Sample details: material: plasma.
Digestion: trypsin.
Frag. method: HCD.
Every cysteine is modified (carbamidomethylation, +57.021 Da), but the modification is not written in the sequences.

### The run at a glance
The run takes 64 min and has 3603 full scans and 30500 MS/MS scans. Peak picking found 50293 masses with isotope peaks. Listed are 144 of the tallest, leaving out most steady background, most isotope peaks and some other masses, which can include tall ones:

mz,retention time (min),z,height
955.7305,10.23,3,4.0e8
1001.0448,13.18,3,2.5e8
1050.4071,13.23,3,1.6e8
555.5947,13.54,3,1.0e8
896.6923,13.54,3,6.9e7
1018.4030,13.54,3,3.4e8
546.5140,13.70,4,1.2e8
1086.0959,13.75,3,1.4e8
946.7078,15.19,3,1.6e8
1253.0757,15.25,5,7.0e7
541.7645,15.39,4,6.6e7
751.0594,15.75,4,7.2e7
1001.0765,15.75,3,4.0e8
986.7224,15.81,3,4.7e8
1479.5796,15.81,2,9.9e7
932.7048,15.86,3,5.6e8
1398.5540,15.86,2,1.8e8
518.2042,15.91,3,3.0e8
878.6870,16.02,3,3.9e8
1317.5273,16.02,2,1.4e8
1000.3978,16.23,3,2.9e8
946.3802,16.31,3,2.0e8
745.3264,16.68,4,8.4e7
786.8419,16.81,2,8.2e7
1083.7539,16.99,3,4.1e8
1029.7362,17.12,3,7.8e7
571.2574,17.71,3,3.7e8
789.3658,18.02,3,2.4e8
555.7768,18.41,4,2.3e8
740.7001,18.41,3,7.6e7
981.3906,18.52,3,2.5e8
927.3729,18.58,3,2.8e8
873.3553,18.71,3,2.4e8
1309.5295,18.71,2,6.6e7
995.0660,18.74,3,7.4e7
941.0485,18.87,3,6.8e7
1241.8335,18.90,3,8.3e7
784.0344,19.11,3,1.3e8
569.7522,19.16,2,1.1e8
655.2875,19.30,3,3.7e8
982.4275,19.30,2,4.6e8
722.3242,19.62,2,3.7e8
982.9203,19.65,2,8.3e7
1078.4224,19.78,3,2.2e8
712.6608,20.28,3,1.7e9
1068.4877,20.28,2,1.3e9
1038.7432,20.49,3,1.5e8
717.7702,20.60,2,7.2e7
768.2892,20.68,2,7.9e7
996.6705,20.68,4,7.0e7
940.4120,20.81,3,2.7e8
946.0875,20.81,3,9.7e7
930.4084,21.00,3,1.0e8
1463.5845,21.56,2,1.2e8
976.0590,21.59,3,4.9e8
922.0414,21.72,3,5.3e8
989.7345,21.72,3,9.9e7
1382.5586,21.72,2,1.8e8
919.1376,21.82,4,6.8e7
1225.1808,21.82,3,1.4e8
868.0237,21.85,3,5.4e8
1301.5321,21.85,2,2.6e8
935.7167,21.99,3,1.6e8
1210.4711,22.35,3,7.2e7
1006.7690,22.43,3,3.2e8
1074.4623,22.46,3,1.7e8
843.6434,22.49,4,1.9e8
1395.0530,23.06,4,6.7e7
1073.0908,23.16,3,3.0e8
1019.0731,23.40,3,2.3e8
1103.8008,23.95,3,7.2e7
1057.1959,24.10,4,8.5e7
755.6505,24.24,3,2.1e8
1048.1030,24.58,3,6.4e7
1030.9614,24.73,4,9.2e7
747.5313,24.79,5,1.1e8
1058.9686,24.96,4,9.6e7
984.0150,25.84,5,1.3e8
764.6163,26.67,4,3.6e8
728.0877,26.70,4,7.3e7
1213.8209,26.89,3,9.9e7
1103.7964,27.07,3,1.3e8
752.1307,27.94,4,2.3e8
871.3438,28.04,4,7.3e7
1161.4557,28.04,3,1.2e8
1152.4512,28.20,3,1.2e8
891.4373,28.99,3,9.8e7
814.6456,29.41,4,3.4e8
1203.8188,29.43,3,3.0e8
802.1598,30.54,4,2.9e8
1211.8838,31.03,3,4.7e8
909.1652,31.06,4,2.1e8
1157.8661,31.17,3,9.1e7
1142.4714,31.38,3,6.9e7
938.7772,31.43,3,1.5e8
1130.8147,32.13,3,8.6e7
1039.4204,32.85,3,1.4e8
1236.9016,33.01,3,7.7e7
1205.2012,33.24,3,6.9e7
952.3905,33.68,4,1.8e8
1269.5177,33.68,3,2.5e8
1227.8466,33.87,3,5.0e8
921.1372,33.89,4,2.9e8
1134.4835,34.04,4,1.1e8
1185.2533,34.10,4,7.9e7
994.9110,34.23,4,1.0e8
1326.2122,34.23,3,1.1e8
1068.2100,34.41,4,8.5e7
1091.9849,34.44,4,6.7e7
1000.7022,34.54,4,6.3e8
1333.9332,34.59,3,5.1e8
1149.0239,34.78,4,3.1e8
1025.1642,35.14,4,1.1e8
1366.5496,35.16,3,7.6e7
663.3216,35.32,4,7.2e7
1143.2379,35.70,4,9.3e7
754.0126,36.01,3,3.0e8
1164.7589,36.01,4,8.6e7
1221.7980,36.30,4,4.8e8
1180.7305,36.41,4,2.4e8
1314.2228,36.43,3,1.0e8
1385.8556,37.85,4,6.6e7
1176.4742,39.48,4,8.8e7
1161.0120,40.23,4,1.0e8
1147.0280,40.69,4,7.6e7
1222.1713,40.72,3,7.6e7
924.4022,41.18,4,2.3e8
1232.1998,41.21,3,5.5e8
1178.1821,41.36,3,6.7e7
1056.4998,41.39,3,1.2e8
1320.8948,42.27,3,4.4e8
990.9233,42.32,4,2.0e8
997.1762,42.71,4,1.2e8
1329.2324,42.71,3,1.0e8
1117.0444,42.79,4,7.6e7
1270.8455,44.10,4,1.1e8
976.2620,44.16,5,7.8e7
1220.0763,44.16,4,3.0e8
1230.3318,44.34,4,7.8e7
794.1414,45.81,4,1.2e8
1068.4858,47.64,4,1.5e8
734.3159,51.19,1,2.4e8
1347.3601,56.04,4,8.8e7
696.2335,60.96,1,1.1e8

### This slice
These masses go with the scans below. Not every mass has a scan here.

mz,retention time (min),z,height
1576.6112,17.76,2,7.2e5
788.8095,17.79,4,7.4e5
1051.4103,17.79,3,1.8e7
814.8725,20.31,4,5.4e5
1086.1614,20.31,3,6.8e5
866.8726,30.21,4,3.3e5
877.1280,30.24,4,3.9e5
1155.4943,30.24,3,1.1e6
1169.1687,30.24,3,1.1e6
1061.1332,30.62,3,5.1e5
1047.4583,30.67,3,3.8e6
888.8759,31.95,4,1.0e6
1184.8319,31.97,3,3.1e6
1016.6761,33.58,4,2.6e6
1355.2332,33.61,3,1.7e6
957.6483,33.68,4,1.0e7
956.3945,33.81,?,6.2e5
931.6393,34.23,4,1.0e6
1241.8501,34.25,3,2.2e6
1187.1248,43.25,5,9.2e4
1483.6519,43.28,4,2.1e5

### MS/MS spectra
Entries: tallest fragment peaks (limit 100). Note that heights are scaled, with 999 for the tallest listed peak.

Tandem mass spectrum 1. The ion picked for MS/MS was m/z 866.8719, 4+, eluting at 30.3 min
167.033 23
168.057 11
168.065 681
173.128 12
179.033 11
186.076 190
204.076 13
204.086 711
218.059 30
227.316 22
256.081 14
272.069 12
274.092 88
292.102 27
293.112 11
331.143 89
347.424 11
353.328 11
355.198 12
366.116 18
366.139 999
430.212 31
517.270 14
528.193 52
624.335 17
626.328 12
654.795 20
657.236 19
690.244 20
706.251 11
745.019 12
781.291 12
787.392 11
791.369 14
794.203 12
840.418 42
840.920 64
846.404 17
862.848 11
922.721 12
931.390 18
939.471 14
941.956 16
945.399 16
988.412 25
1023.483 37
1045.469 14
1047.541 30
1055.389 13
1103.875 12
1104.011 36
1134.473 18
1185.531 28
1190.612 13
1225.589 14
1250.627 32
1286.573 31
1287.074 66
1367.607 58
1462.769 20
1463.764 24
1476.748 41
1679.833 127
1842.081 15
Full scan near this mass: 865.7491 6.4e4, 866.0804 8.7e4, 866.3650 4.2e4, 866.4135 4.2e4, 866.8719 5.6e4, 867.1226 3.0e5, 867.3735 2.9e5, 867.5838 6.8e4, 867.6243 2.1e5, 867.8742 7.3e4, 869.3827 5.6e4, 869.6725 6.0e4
Proposed peptide: CGLVPVLAENYNK, glycosylated (about 1988 Da of glycan, composition uncertain)
Confidence: 90%
Fragment ions: 366.139 [ox HexHexNAc], 204.086 [ox HexNAc], 168.065 [ox HexNAc-2H2O], 186.076 [ox HexNAc-H2O], 1679.833 [Y1], 331.143 [b3], 840.920 [Y1²⁺ 13C], 528.193 [ox Hex2HexNAc], 840.418 [Y1²⁺], 1476.748 [Y0], 1104.011 [Y4²⁺], 430.212 [b4], 218.059 [b2], 1047.541 [y9], 624.335 [internal PVLAEN], 941.956 [Y2²⁺], 626.328 [b6]

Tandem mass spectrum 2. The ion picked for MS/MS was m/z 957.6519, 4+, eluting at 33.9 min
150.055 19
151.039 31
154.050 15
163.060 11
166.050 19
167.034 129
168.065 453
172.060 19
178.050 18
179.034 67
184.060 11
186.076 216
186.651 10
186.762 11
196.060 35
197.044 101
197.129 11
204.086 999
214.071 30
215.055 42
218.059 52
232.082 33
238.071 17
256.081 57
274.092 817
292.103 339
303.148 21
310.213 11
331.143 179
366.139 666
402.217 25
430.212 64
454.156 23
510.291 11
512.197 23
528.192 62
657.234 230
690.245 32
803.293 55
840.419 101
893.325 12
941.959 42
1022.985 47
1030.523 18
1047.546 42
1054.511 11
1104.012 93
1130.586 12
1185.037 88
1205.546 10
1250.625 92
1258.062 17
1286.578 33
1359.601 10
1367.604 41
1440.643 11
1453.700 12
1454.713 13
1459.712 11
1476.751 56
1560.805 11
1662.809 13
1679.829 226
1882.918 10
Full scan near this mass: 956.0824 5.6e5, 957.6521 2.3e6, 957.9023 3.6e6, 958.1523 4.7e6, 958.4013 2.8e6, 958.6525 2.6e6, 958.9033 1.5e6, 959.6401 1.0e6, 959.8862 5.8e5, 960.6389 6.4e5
Proposed peptide: CGLVPVLAENYN(HexNAc4Hex5Fuc1NeuAc2)K
Confidence: 90%
Fragment ions: 204.086 [ox HexNAc], 274.092 [ox NeuAc-H2O], 366.139 [ox HexHexNAc], 168.065 [ox HexNAc-2H2O], 292.103 [ox NeuAc], 657.234 [ox HexHexNAcNeuAc], 1679.829 [Y1], 186.076 [ox HexNAc-H2O], 331.143 [b3], 840.419 [Y1²⁺], 1104.012 [Y4²⁺], 1185.037 [Y5²⁺], 430.212 [b4], 528.192 [ox Hex2HexNAc], 1476.751 [Y0], 218.059 [b2], 1022.985 [Y3²⁺], 941.959 [Y2²⁺], 1047.546 [y9], 402.217 [a4], 512.197 [ox HexHexNAcFuc], 303.148 [a3], 1030.523 [y9-NH3], 197.129 [internal VP], 510.291 [internal PVLAE], 310.213 [internal LVP], 1882.918 [Y2]

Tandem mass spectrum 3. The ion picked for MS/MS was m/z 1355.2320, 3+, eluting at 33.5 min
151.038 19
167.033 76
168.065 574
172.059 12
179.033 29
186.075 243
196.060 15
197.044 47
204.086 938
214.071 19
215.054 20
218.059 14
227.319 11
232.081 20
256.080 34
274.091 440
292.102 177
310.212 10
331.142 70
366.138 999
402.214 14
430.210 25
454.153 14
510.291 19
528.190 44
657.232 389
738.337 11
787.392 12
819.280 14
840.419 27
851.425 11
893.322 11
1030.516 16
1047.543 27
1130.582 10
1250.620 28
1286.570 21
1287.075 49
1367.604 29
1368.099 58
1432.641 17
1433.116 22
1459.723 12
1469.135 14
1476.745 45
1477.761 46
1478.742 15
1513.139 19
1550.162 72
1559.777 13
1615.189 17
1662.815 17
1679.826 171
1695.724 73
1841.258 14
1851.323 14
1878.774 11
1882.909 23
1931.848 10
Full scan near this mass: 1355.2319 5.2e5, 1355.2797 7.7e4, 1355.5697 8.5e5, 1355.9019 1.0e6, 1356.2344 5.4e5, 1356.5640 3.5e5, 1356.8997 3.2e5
Proposed peptide: CGLVPVLAENYNK with an N-glycan of about 2587 Da, composition not settled
Confidence: 90%
Fragment ions: 366.138 [ox HexHexNAc], 204.086 [ox HexNAc], 168.065 [ox HexNAc-2H2O], 274.091 [ox NeuAc-H2O], 657.232 [ox HexHexNAcNeuAc], 186.075 [ox HexNAc-H2O], 292.102 [ox NeuAc], 1679.826 [Y1], 331.142 [b3], 1476.745 [Y0], 528.190 [ox Hex2HexNAc], 1047.543 [y9], 840.419 [Y1²⁺], 430.210 [b4], 1882.909 [Y2], 510.291 [internal PVLAE], 1030.516 [y9-NH3], 218.059 [b2], 402.214 [a4], 738.337 [y6], 851.425 [y7], 310.212 [internal LVP]

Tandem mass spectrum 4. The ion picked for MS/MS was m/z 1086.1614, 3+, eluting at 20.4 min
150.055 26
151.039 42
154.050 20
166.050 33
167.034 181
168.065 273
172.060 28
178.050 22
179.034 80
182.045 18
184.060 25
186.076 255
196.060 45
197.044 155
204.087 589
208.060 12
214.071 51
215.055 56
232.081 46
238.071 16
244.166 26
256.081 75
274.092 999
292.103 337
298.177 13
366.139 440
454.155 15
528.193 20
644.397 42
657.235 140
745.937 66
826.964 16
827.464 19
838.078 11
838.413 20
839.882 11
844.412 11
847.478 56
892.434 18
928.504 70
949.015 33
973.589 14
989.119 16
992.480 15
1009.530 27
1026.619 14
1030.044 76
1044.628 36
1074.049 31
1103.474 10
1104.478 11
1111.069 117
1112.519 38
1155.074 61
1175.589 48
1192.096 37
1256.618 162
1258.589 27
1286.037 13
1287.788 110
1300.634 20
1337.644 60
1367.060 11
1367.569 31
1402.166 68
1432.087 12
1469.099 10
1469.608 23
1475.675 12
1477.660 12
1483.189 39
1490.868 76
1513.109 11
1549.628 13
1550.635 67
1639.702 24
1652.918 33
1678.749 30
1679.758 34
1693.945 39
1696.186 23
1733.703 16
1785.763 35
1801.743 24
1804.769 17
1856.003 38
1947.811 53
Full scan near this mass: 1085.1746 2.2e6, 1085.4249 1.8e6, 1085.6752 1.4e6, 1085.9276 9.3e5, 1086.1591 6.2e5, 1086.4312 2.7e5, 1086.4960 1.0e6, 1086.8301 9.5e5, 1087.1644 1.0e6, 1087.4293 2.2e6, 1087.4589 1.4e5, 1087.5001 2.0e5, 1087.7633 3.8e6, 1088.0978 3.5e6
Proposed peptide: unidentified

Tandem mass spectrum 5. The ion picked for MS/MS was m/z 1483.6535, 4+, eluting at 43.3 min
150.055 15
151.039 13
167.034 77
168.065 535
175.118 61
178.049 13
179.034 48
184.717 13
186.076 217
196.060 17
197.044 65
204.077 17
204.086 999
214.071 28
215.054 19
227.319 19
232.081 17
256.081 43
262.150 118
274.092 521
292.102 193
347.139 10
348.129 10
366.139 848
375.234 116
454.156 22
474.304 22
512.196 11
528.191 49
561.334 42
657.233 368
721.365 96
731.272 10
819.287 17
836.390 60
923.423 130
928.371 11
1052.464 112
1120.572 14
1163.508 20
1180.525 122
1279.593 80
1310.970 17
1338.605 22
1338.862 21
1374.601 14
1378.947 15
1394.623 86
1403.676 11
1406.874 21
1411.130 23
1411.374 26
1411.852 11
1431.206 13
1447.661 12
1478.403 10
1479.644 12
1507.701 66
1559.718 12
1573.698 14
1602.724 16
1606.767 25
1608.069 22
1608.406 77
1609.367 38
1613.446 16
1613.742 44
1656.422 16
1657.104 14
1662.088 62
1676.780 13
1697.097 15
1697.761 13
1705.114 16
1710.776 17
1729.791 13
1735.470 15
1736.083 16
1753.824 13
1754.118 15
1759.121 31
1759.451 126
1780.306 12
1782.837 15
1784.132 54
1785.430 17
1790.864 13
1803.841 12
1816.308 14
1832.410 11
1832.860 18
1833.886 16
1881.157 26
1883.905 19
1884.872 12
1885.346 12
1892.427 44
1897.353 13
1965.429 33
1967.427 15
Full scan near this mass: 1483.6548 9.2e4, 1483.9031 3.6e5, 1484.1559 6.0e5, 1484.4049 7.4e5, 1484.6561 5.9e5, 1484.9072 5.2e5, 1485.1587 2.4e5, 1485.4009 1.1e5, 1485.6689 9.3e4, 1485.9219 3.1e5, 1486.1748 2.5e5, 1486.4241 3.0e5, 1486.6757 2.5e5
Proposed peptide: IADAHLDRVEN(HexNAc4Hex5Fuc1NeuAc2)TTVYYLVLDVQESDCSVLSR
Confidence: 90%
Fragment ions: 204.086 [ox HexNAc], 366.139 [ox HexHexNAc], 168.065 [ox HexNAc-2H2O], 274.092 [ox NeuAc-H2O], 657.233 [ox HexHexNAcNeuAc], 186.076 [ox HexNAc-H2O], 292.102 [ox NeuAc], 923.423 [y8], 1180.525 [y10], 262.150 [y2], 375.234 [y3], 1052.464 [y9], 721.365 [y6], 1394.623 [y12], 1279.593 [y11], 1507.701 [y13], 175.118 [y1], 836.390 [y7], 528.191 [ox Hex2HexNAc], 1892.427 [Y1²⁺], 561.334 [y5], 1606.767 [y14], 474.304 [y4], 1120.572 [b10], 1790.864 [Y0²⁺], 512.196 [ox HexHexNAcFuc], 347.139 [internal CSV]

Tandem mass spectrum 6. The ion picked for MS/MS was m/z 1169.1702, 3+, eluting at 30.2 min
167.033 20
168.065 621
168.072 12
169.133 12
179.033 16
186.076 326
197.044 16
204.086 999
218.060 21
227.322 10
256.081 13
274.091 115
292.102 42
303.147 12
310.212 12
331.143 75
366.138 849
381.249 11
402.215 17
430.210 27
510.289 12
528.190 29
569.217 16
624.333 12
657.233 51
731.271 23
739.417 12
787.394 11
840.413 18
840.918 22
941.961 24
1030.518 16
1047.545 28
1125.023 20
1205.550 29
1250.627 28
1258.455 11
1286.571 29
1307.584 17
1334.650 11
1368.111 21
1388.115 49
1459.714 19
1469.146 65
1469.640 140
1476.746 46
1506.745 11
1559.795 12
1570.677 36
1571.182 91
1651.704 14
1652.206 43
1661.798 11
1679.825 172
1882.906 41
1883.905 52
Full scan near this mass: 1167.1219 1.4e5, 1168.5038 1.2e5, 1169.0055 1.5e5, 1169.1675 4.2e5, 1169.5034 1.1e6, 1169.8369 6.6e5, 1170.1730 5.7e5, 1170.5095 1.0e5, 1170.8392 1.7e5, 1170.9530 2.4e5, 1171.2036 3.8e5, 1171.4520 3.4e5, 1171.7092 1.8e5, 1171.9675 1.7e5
Proposed peptide: CGLVPVLAENYNK with an N-glycan of about 2029 Da, composition not settled
Confidence: 90%
Fragment ions: 204.086 [ox HexNAc], 366.138 [ox HexHexNAc], 168.065 [ox HexNAc-2H2O], 186.076 [ox HexNAc-H2O], 1679.825 [Y1], 331.143 [b3], 1883.905 [Y2 13C], 1476.746 [Y0], 1882.906 [Y2], 528.190 [ox Hex2HexNAc], 1047.545 [y9], 430.210 [b4], 941.961 [Y2²⁺], 840.918 [Y1²⁺ 13C], 218.060 [b2], 840.413 [Y1²⁺], 402.215 [a4], 1030.518 [y9-NH3], 510.289 [internal PVLAE], 739.417 [b7], 624.333 [internal PVLAEN], 303.147 [a3], 310.212 [internal LVP], 381.249 [internal PVLA]

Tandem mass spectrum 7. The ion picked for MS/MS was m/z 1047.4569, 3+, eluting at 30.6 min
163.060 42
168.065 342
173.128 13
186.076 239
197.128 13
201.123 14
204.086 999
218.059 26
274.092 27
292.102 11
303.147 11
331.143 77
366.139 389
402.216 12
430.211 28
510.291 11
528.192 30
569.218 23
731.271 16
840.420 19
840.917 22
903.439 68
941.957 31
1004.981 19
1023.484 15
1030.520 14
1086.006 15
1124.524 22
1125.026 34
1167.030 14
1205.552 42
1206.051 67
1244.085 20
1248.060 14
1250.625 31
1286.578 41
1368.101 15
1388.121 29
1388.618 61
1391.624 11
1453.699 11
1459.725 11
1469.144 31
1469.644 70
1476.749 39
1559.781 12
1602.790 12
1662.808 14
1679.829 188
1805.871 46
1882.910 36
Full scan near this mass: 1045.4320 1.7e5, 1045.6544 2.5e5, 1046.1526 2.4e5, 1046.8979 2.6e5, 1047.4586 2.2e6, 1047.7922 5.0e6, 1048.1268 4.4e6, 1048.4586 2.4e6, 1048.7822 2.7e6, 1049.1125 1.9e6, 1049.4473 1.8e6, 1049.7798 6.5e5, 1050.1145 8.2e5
Proposed peptide: CGLVPVLAENYNK carrying about 1664 Da of N-glycan of unsettled composition
Confidence: 90%
Fragment ions: 204.086 [ox HexNAc], 366.139 [ox HexHexNAc], 168.065 [ox HexNAc-2H2O], 186.076 [ox HexNAc-H2O], 1679.829 [Y1], 331.143 [b3], 1476.749 [Y0], 1882.910 [Y2], 941.957 [Y2²⁺], 528.192 [ox Hex2HexNAc], 430.211 [b4], 218.059 [b2], 840.917 [Y1²⁺ 13C], 840.420 [Y1²⁺], 1030.520 [y9-NH3], 197.128 [internal VP], 402.216 [a4], 303.147 [a3], 510.291 [internal PVLAE]

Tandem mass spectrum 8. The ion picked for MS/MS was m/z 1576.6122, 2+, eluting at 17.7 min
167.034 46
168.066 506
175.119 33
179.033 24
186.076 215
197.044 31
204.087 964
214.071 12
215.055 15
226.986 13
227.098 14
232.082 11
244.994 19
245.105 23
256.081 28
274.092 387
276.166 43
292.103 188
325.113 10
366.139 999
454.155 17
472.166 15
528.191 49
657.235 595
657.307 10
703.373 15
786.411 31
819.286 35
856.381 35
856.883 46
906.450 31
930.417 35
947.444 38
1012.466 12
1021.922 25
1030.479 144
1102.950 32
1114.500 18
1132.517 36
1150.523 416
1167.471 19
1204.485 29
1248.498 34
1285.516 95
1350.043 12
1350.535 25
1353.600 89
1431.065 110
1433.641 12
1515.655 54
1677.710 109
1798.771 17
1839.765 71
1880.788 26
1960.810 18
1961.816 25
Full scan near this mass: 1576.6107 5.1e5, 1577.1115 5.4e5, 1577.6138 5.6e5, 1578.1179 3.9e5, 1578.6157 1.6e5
Proposed peptide: EDALN(HexNAc4Hex5NeuAc2)ETR
Confidence: 90%
Fragment ions: 366.139 [ox HexHexNAc], 204.087 [ox HexNAc], 657.235 [ox HexHexNAcNeuAc], 168.066 [ox HexNAc-2H2O], 1150.523 [Y1], 274.092 [ox NeuAc-H2O], 186.076 [ox HexNAc-H2O], 292.103 [ox NeuAc], 1677.710 [Y4], 1353.600 [Y2], 1839.765 [Y5], 1515.655 [Y3], 528.191 [ox Hex2HexNAc], 276.166 [y2], 947.444 [Y0], 175.119 [y1], 703.373 [y6]

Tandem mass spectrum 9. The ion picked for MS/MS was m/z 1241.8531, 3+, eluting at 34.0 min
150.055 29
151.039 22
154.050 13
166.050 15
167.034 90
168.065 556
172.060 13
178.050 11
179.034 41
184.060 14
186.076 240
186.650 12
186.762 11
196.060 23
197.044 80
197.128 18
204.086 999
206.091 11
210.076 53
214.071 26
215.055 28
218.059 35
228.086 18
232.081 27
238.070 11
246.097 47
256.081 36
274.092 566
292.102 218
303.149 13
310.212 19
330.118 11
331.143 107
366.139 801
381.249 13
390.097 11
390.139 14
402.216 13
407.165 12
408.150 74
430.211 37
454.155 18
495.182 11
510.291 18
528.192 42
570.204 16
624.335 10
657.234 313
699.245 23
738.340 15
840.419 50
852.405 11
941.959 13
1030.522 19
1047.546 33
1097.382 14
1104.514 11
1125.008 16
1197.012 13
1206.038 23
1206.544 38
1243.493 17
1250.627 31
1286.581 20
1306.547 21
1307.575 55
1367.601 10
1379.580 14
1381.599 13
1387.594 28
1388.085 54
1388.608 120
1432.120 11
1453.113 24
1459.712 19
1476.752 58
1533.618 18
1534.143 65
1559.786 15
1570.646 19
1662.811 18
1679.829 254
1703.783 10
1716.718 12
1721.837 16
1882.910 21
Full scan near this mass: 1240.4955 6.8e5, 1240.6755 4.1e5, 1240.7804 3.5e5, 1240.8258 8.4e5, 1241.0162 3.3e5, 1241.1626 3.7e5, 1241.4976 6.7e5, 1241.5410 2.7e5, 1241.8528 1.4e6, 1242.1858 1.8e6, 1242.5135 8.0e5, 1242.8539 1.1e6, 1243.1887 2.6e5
Proposed peptide: CGLVPVLAENYN(HexNAc5Hex4NeuAc2)K isolated at M+1
Confidence: 90%
Fragment ions: 204.086 [ox HexNAc], 366.139 [ox HexHexNAc], 274.092 [ox NeuAc-H2O], 168.065 [ox HexNAc-2H2O], 657.234 [ox HexHexNAcNeuAc], 1679.829 [Y1], 186.076 [ox HexNAc-H2O], 292.102 [ox NeuAc], 331.143 [b3], 1476.752 [Y0], 840.419 [Y1²⁺], 528.192 [ox Hex2HexNAc], 430.211 [b4], 218.059 [b2], 1047.546 [y9], 1882.910 [Y2], 1030.522 [y9-NH3], 310.212 [internal LVP], 197.128 [internal VP], 510.291 [internal PVLAE], 738.340 [y6], 402.216 [a4], 941.959 [Y2²⁺], 381.249 [internal PVLA], 303.149 [a3], 624.335 [internal PVLAEN]

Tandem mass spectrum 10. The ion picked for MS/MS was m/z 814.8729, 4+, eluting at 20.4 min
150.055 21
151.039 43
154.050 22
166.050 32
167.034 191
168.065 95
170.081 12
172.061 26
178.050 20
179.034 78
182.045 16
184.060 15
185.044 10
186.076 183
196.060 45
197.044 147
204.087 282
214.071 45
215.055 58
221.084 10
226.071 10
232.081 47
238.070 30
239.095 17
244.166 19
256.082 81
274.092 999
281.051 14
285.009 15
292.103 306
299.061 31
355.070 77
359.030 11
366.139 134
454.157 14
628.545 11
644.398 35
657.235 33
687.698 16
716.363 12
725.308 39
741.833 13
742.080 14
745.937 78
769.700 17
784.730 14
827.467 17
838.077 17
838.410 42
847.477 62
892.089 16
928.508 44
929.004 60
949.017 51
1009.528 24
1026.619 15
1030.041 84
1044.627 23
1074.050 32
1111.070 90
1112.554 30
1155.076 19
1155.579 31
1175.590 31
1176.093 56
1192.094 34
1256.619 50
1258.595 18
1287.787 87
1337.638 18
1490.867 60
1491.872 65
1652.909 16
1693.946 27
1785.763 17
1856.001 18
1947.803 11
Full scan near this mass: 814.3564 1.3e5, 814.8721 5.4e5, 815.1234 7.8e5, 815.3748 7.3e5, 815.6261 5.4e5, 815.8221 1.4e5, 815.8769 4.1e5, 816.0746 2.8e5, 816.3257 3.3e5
Proposed peptide: unknown

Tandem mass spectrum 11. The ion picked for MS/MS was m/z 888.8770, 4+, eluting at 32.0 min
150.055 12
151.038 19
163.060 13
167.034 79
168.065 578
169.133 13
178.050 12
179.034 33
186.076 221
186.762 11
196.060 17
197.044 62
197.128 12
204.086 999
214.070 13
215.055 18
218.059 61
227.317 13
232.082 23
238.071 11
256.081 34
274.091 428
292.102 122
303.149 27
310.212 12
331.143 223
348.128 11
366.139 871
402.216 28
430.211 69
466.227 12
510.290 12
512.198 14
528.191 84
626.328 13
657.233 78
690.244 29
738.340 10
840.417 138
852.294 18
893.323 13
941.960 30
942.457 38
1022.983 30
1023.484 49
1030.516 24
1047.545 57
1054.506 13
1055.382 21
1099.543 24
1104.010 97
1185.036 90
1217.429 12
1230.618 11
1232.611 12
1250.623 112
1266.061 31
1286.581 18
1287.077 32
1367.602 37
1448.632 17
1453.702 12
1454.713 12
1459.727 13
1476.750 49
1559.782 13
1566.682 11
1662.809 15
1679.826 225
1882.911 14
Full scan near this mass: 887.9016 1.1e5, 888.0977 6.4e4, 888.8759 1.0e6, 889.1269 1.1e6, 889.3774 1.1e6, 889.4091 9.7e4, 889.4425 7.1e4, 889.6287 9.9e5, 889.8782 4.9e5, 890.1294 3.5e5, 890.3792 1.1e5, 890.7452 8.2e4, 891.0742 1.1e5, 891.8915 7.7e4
Proposed peptide: CGLVPVLAENYNK plus an N-glycan near 2076 Da; its composition is open
Confidence: 90%
Fragment ions: 204.086 [ox HexNAc], 366.139 [ox HexHexNAc], 168.065 [ox HexNAc-2H2O], 274.091 [ox NeuAc-H2O], 1679.826 [Y1], 331.143 [b3], 186.076 [ox HexNAc-H2O], 840.417 [Y1²⁺], 292.102 [ox NeuAc], 1104.010 [Y4²⁺], 1185.036 [Y5²⁺], 528.191 [ox Hex2HexNAc], 657.233 [ox HexHexNAcNeuAc], 430.211 [b4], 218.059 [b2], 1047.545 [y9], 1023.484 [Y3²⁺ 13C], 1476.750 [Y0], 942.457 [Y2²⁺ 13C], 1022.983 [Y3²⁺], 941.960 [Y2²⁺], 402.216 [a4], 303.149 [a3], 1030.516 [y9-NH3], 1882.911 [Y2], 626.328 [b6], 169.133 [internal VP-CO], 510.290 [internal PVLAE], 197.128 [internal VP], 310.212 [internal LVP], 738.340 [y6]

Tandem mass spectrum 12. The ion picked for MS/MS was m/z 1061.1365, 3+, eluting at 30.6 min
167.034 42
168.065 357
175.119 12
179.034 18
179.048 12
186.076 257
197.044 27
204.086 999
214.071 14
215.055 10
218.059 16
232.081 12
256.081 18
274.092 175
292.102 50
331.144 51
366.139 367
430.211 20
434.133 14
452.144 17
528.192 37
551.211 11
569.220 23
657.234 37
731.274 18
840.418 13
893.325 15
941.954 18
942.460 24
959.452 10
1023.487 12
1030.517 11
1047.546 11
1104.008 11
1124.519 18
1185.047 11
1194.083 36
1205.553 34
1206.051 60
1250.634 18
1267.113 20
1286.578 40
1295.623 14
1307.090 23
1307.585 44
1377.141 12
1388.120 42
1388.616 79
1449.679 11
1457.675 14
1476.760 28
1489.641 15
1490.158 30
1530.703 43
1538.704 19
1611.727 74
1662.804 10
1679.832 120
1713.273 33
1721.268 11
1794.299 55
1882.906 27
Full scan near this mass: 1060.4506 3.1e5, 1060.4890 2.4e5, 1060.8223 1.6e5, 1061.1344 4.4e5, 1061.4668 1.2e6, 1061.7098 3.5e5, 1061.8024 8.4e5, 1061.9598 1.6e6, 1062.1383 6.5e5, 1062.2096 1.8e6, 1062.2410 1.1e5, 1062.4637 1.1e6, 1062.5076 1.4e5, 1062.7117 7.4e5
Proposed peptide: CGLVPVLAENYNK, glycosylated (about 1705 Da of glycan, composition uncertain)
Confidence: 90%
Fragment ions: 204.086 [ox HexNAc], 366.139 [ox HexHexNAc], 168.065 [ox HexNAc-2H2O], 186.076 [ox HexNAc-H2O], 1679.832 [Y1], 331.144 [b3], 528.192 [ox Hex2HexNAc], 1476.760 [Y0], 1882.906 [Y2], 942.460 [Y2²⁺ 13C], 430.211 [b4], 941.954 [Y2²⁺], 218.059 [b2], 840.418 [Y1²⁺], 1047.546 [y9], 1104.008 [Y4²⁺], 1185.047 [Y5²⁺], 1030.517 [y9-NH3]

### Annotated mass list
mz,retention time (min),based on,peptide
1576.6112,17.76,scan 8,EDALN(HexNAc4Hex5NeuAc2)ETR
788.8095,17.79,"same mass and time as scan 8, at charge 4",EDALN(HexNAc4Hex5NeuAc2)ETR
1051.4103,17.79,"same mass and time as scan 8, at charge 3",EDALN(HexNAc4Hex5NeuAc2)ETR
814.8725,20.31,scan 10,unknown
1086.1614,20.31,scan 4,unknown
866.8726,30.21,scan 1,CGLVPVLAENYNK carrying about 1988 Da of N-glycan of unsettled composition
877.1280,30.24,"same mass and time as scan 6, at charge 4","CGLVPVLAENYNK, glycosylated (about 2029 Da of glycan, composition uncertain)"
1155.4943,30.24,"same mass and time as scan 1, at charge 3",CGLVPVLAENYNK plus an N-glycan near 1988 Da; its composition is open
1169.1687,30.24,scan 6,"CGLVPVLAENYNK with an N-glycan of about 2029 Da, composition not settled"
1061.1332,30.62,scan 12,"CGLVPVLAENYNK with an N-glycan of about 1705 Da, composition not settled"
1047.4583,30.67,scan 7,"CGLVPVLAENYNK, glycosylated (about 1664 Da of glycan, composition uncertain)"
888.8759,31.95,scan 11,"CGLVPVLAENYNK, glycosylated (about 2076 Da of glycan, composition uncertain)"
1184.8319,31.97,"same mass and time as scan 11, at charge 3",CGLVPVLAENYNK carrying about 2076 Da of N-glycan of unsettled composition
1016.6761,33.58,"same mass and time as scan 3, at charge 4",CGLVPVLAENYNK carrying about 2587 Da of N-glycan of unsettled composition
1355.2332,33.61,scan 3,"CGLVPVLAENYNK, glycosylated (about 2587 Da of glycan, composition uncertain)"
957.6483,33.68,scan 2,CGLVPVLAENYN(HexNAc4Hex5Fuc1NeuAc2)K
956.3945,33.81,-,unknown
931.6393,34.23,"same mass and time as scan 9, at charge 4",CGLVPVLAENYN(HexNAc5Hex4NeuAc2)K isolated at M+1
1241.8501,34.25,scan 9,CGLVPVLAENYN(HexNAc5Hex4NeuAc2)K isolated at M+1
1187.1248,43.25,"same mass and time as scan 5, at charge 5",IADAHLDRVEN(HexNAc4Hex5Fuc1NeuAc2)TTVYYLVLDVQESDCSVLSR
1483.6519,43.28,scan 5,IADAHLDRVEN(HexNAc4Hex5Fuc1NeuAc2)TTVYYLVLDVQESDCSVLSR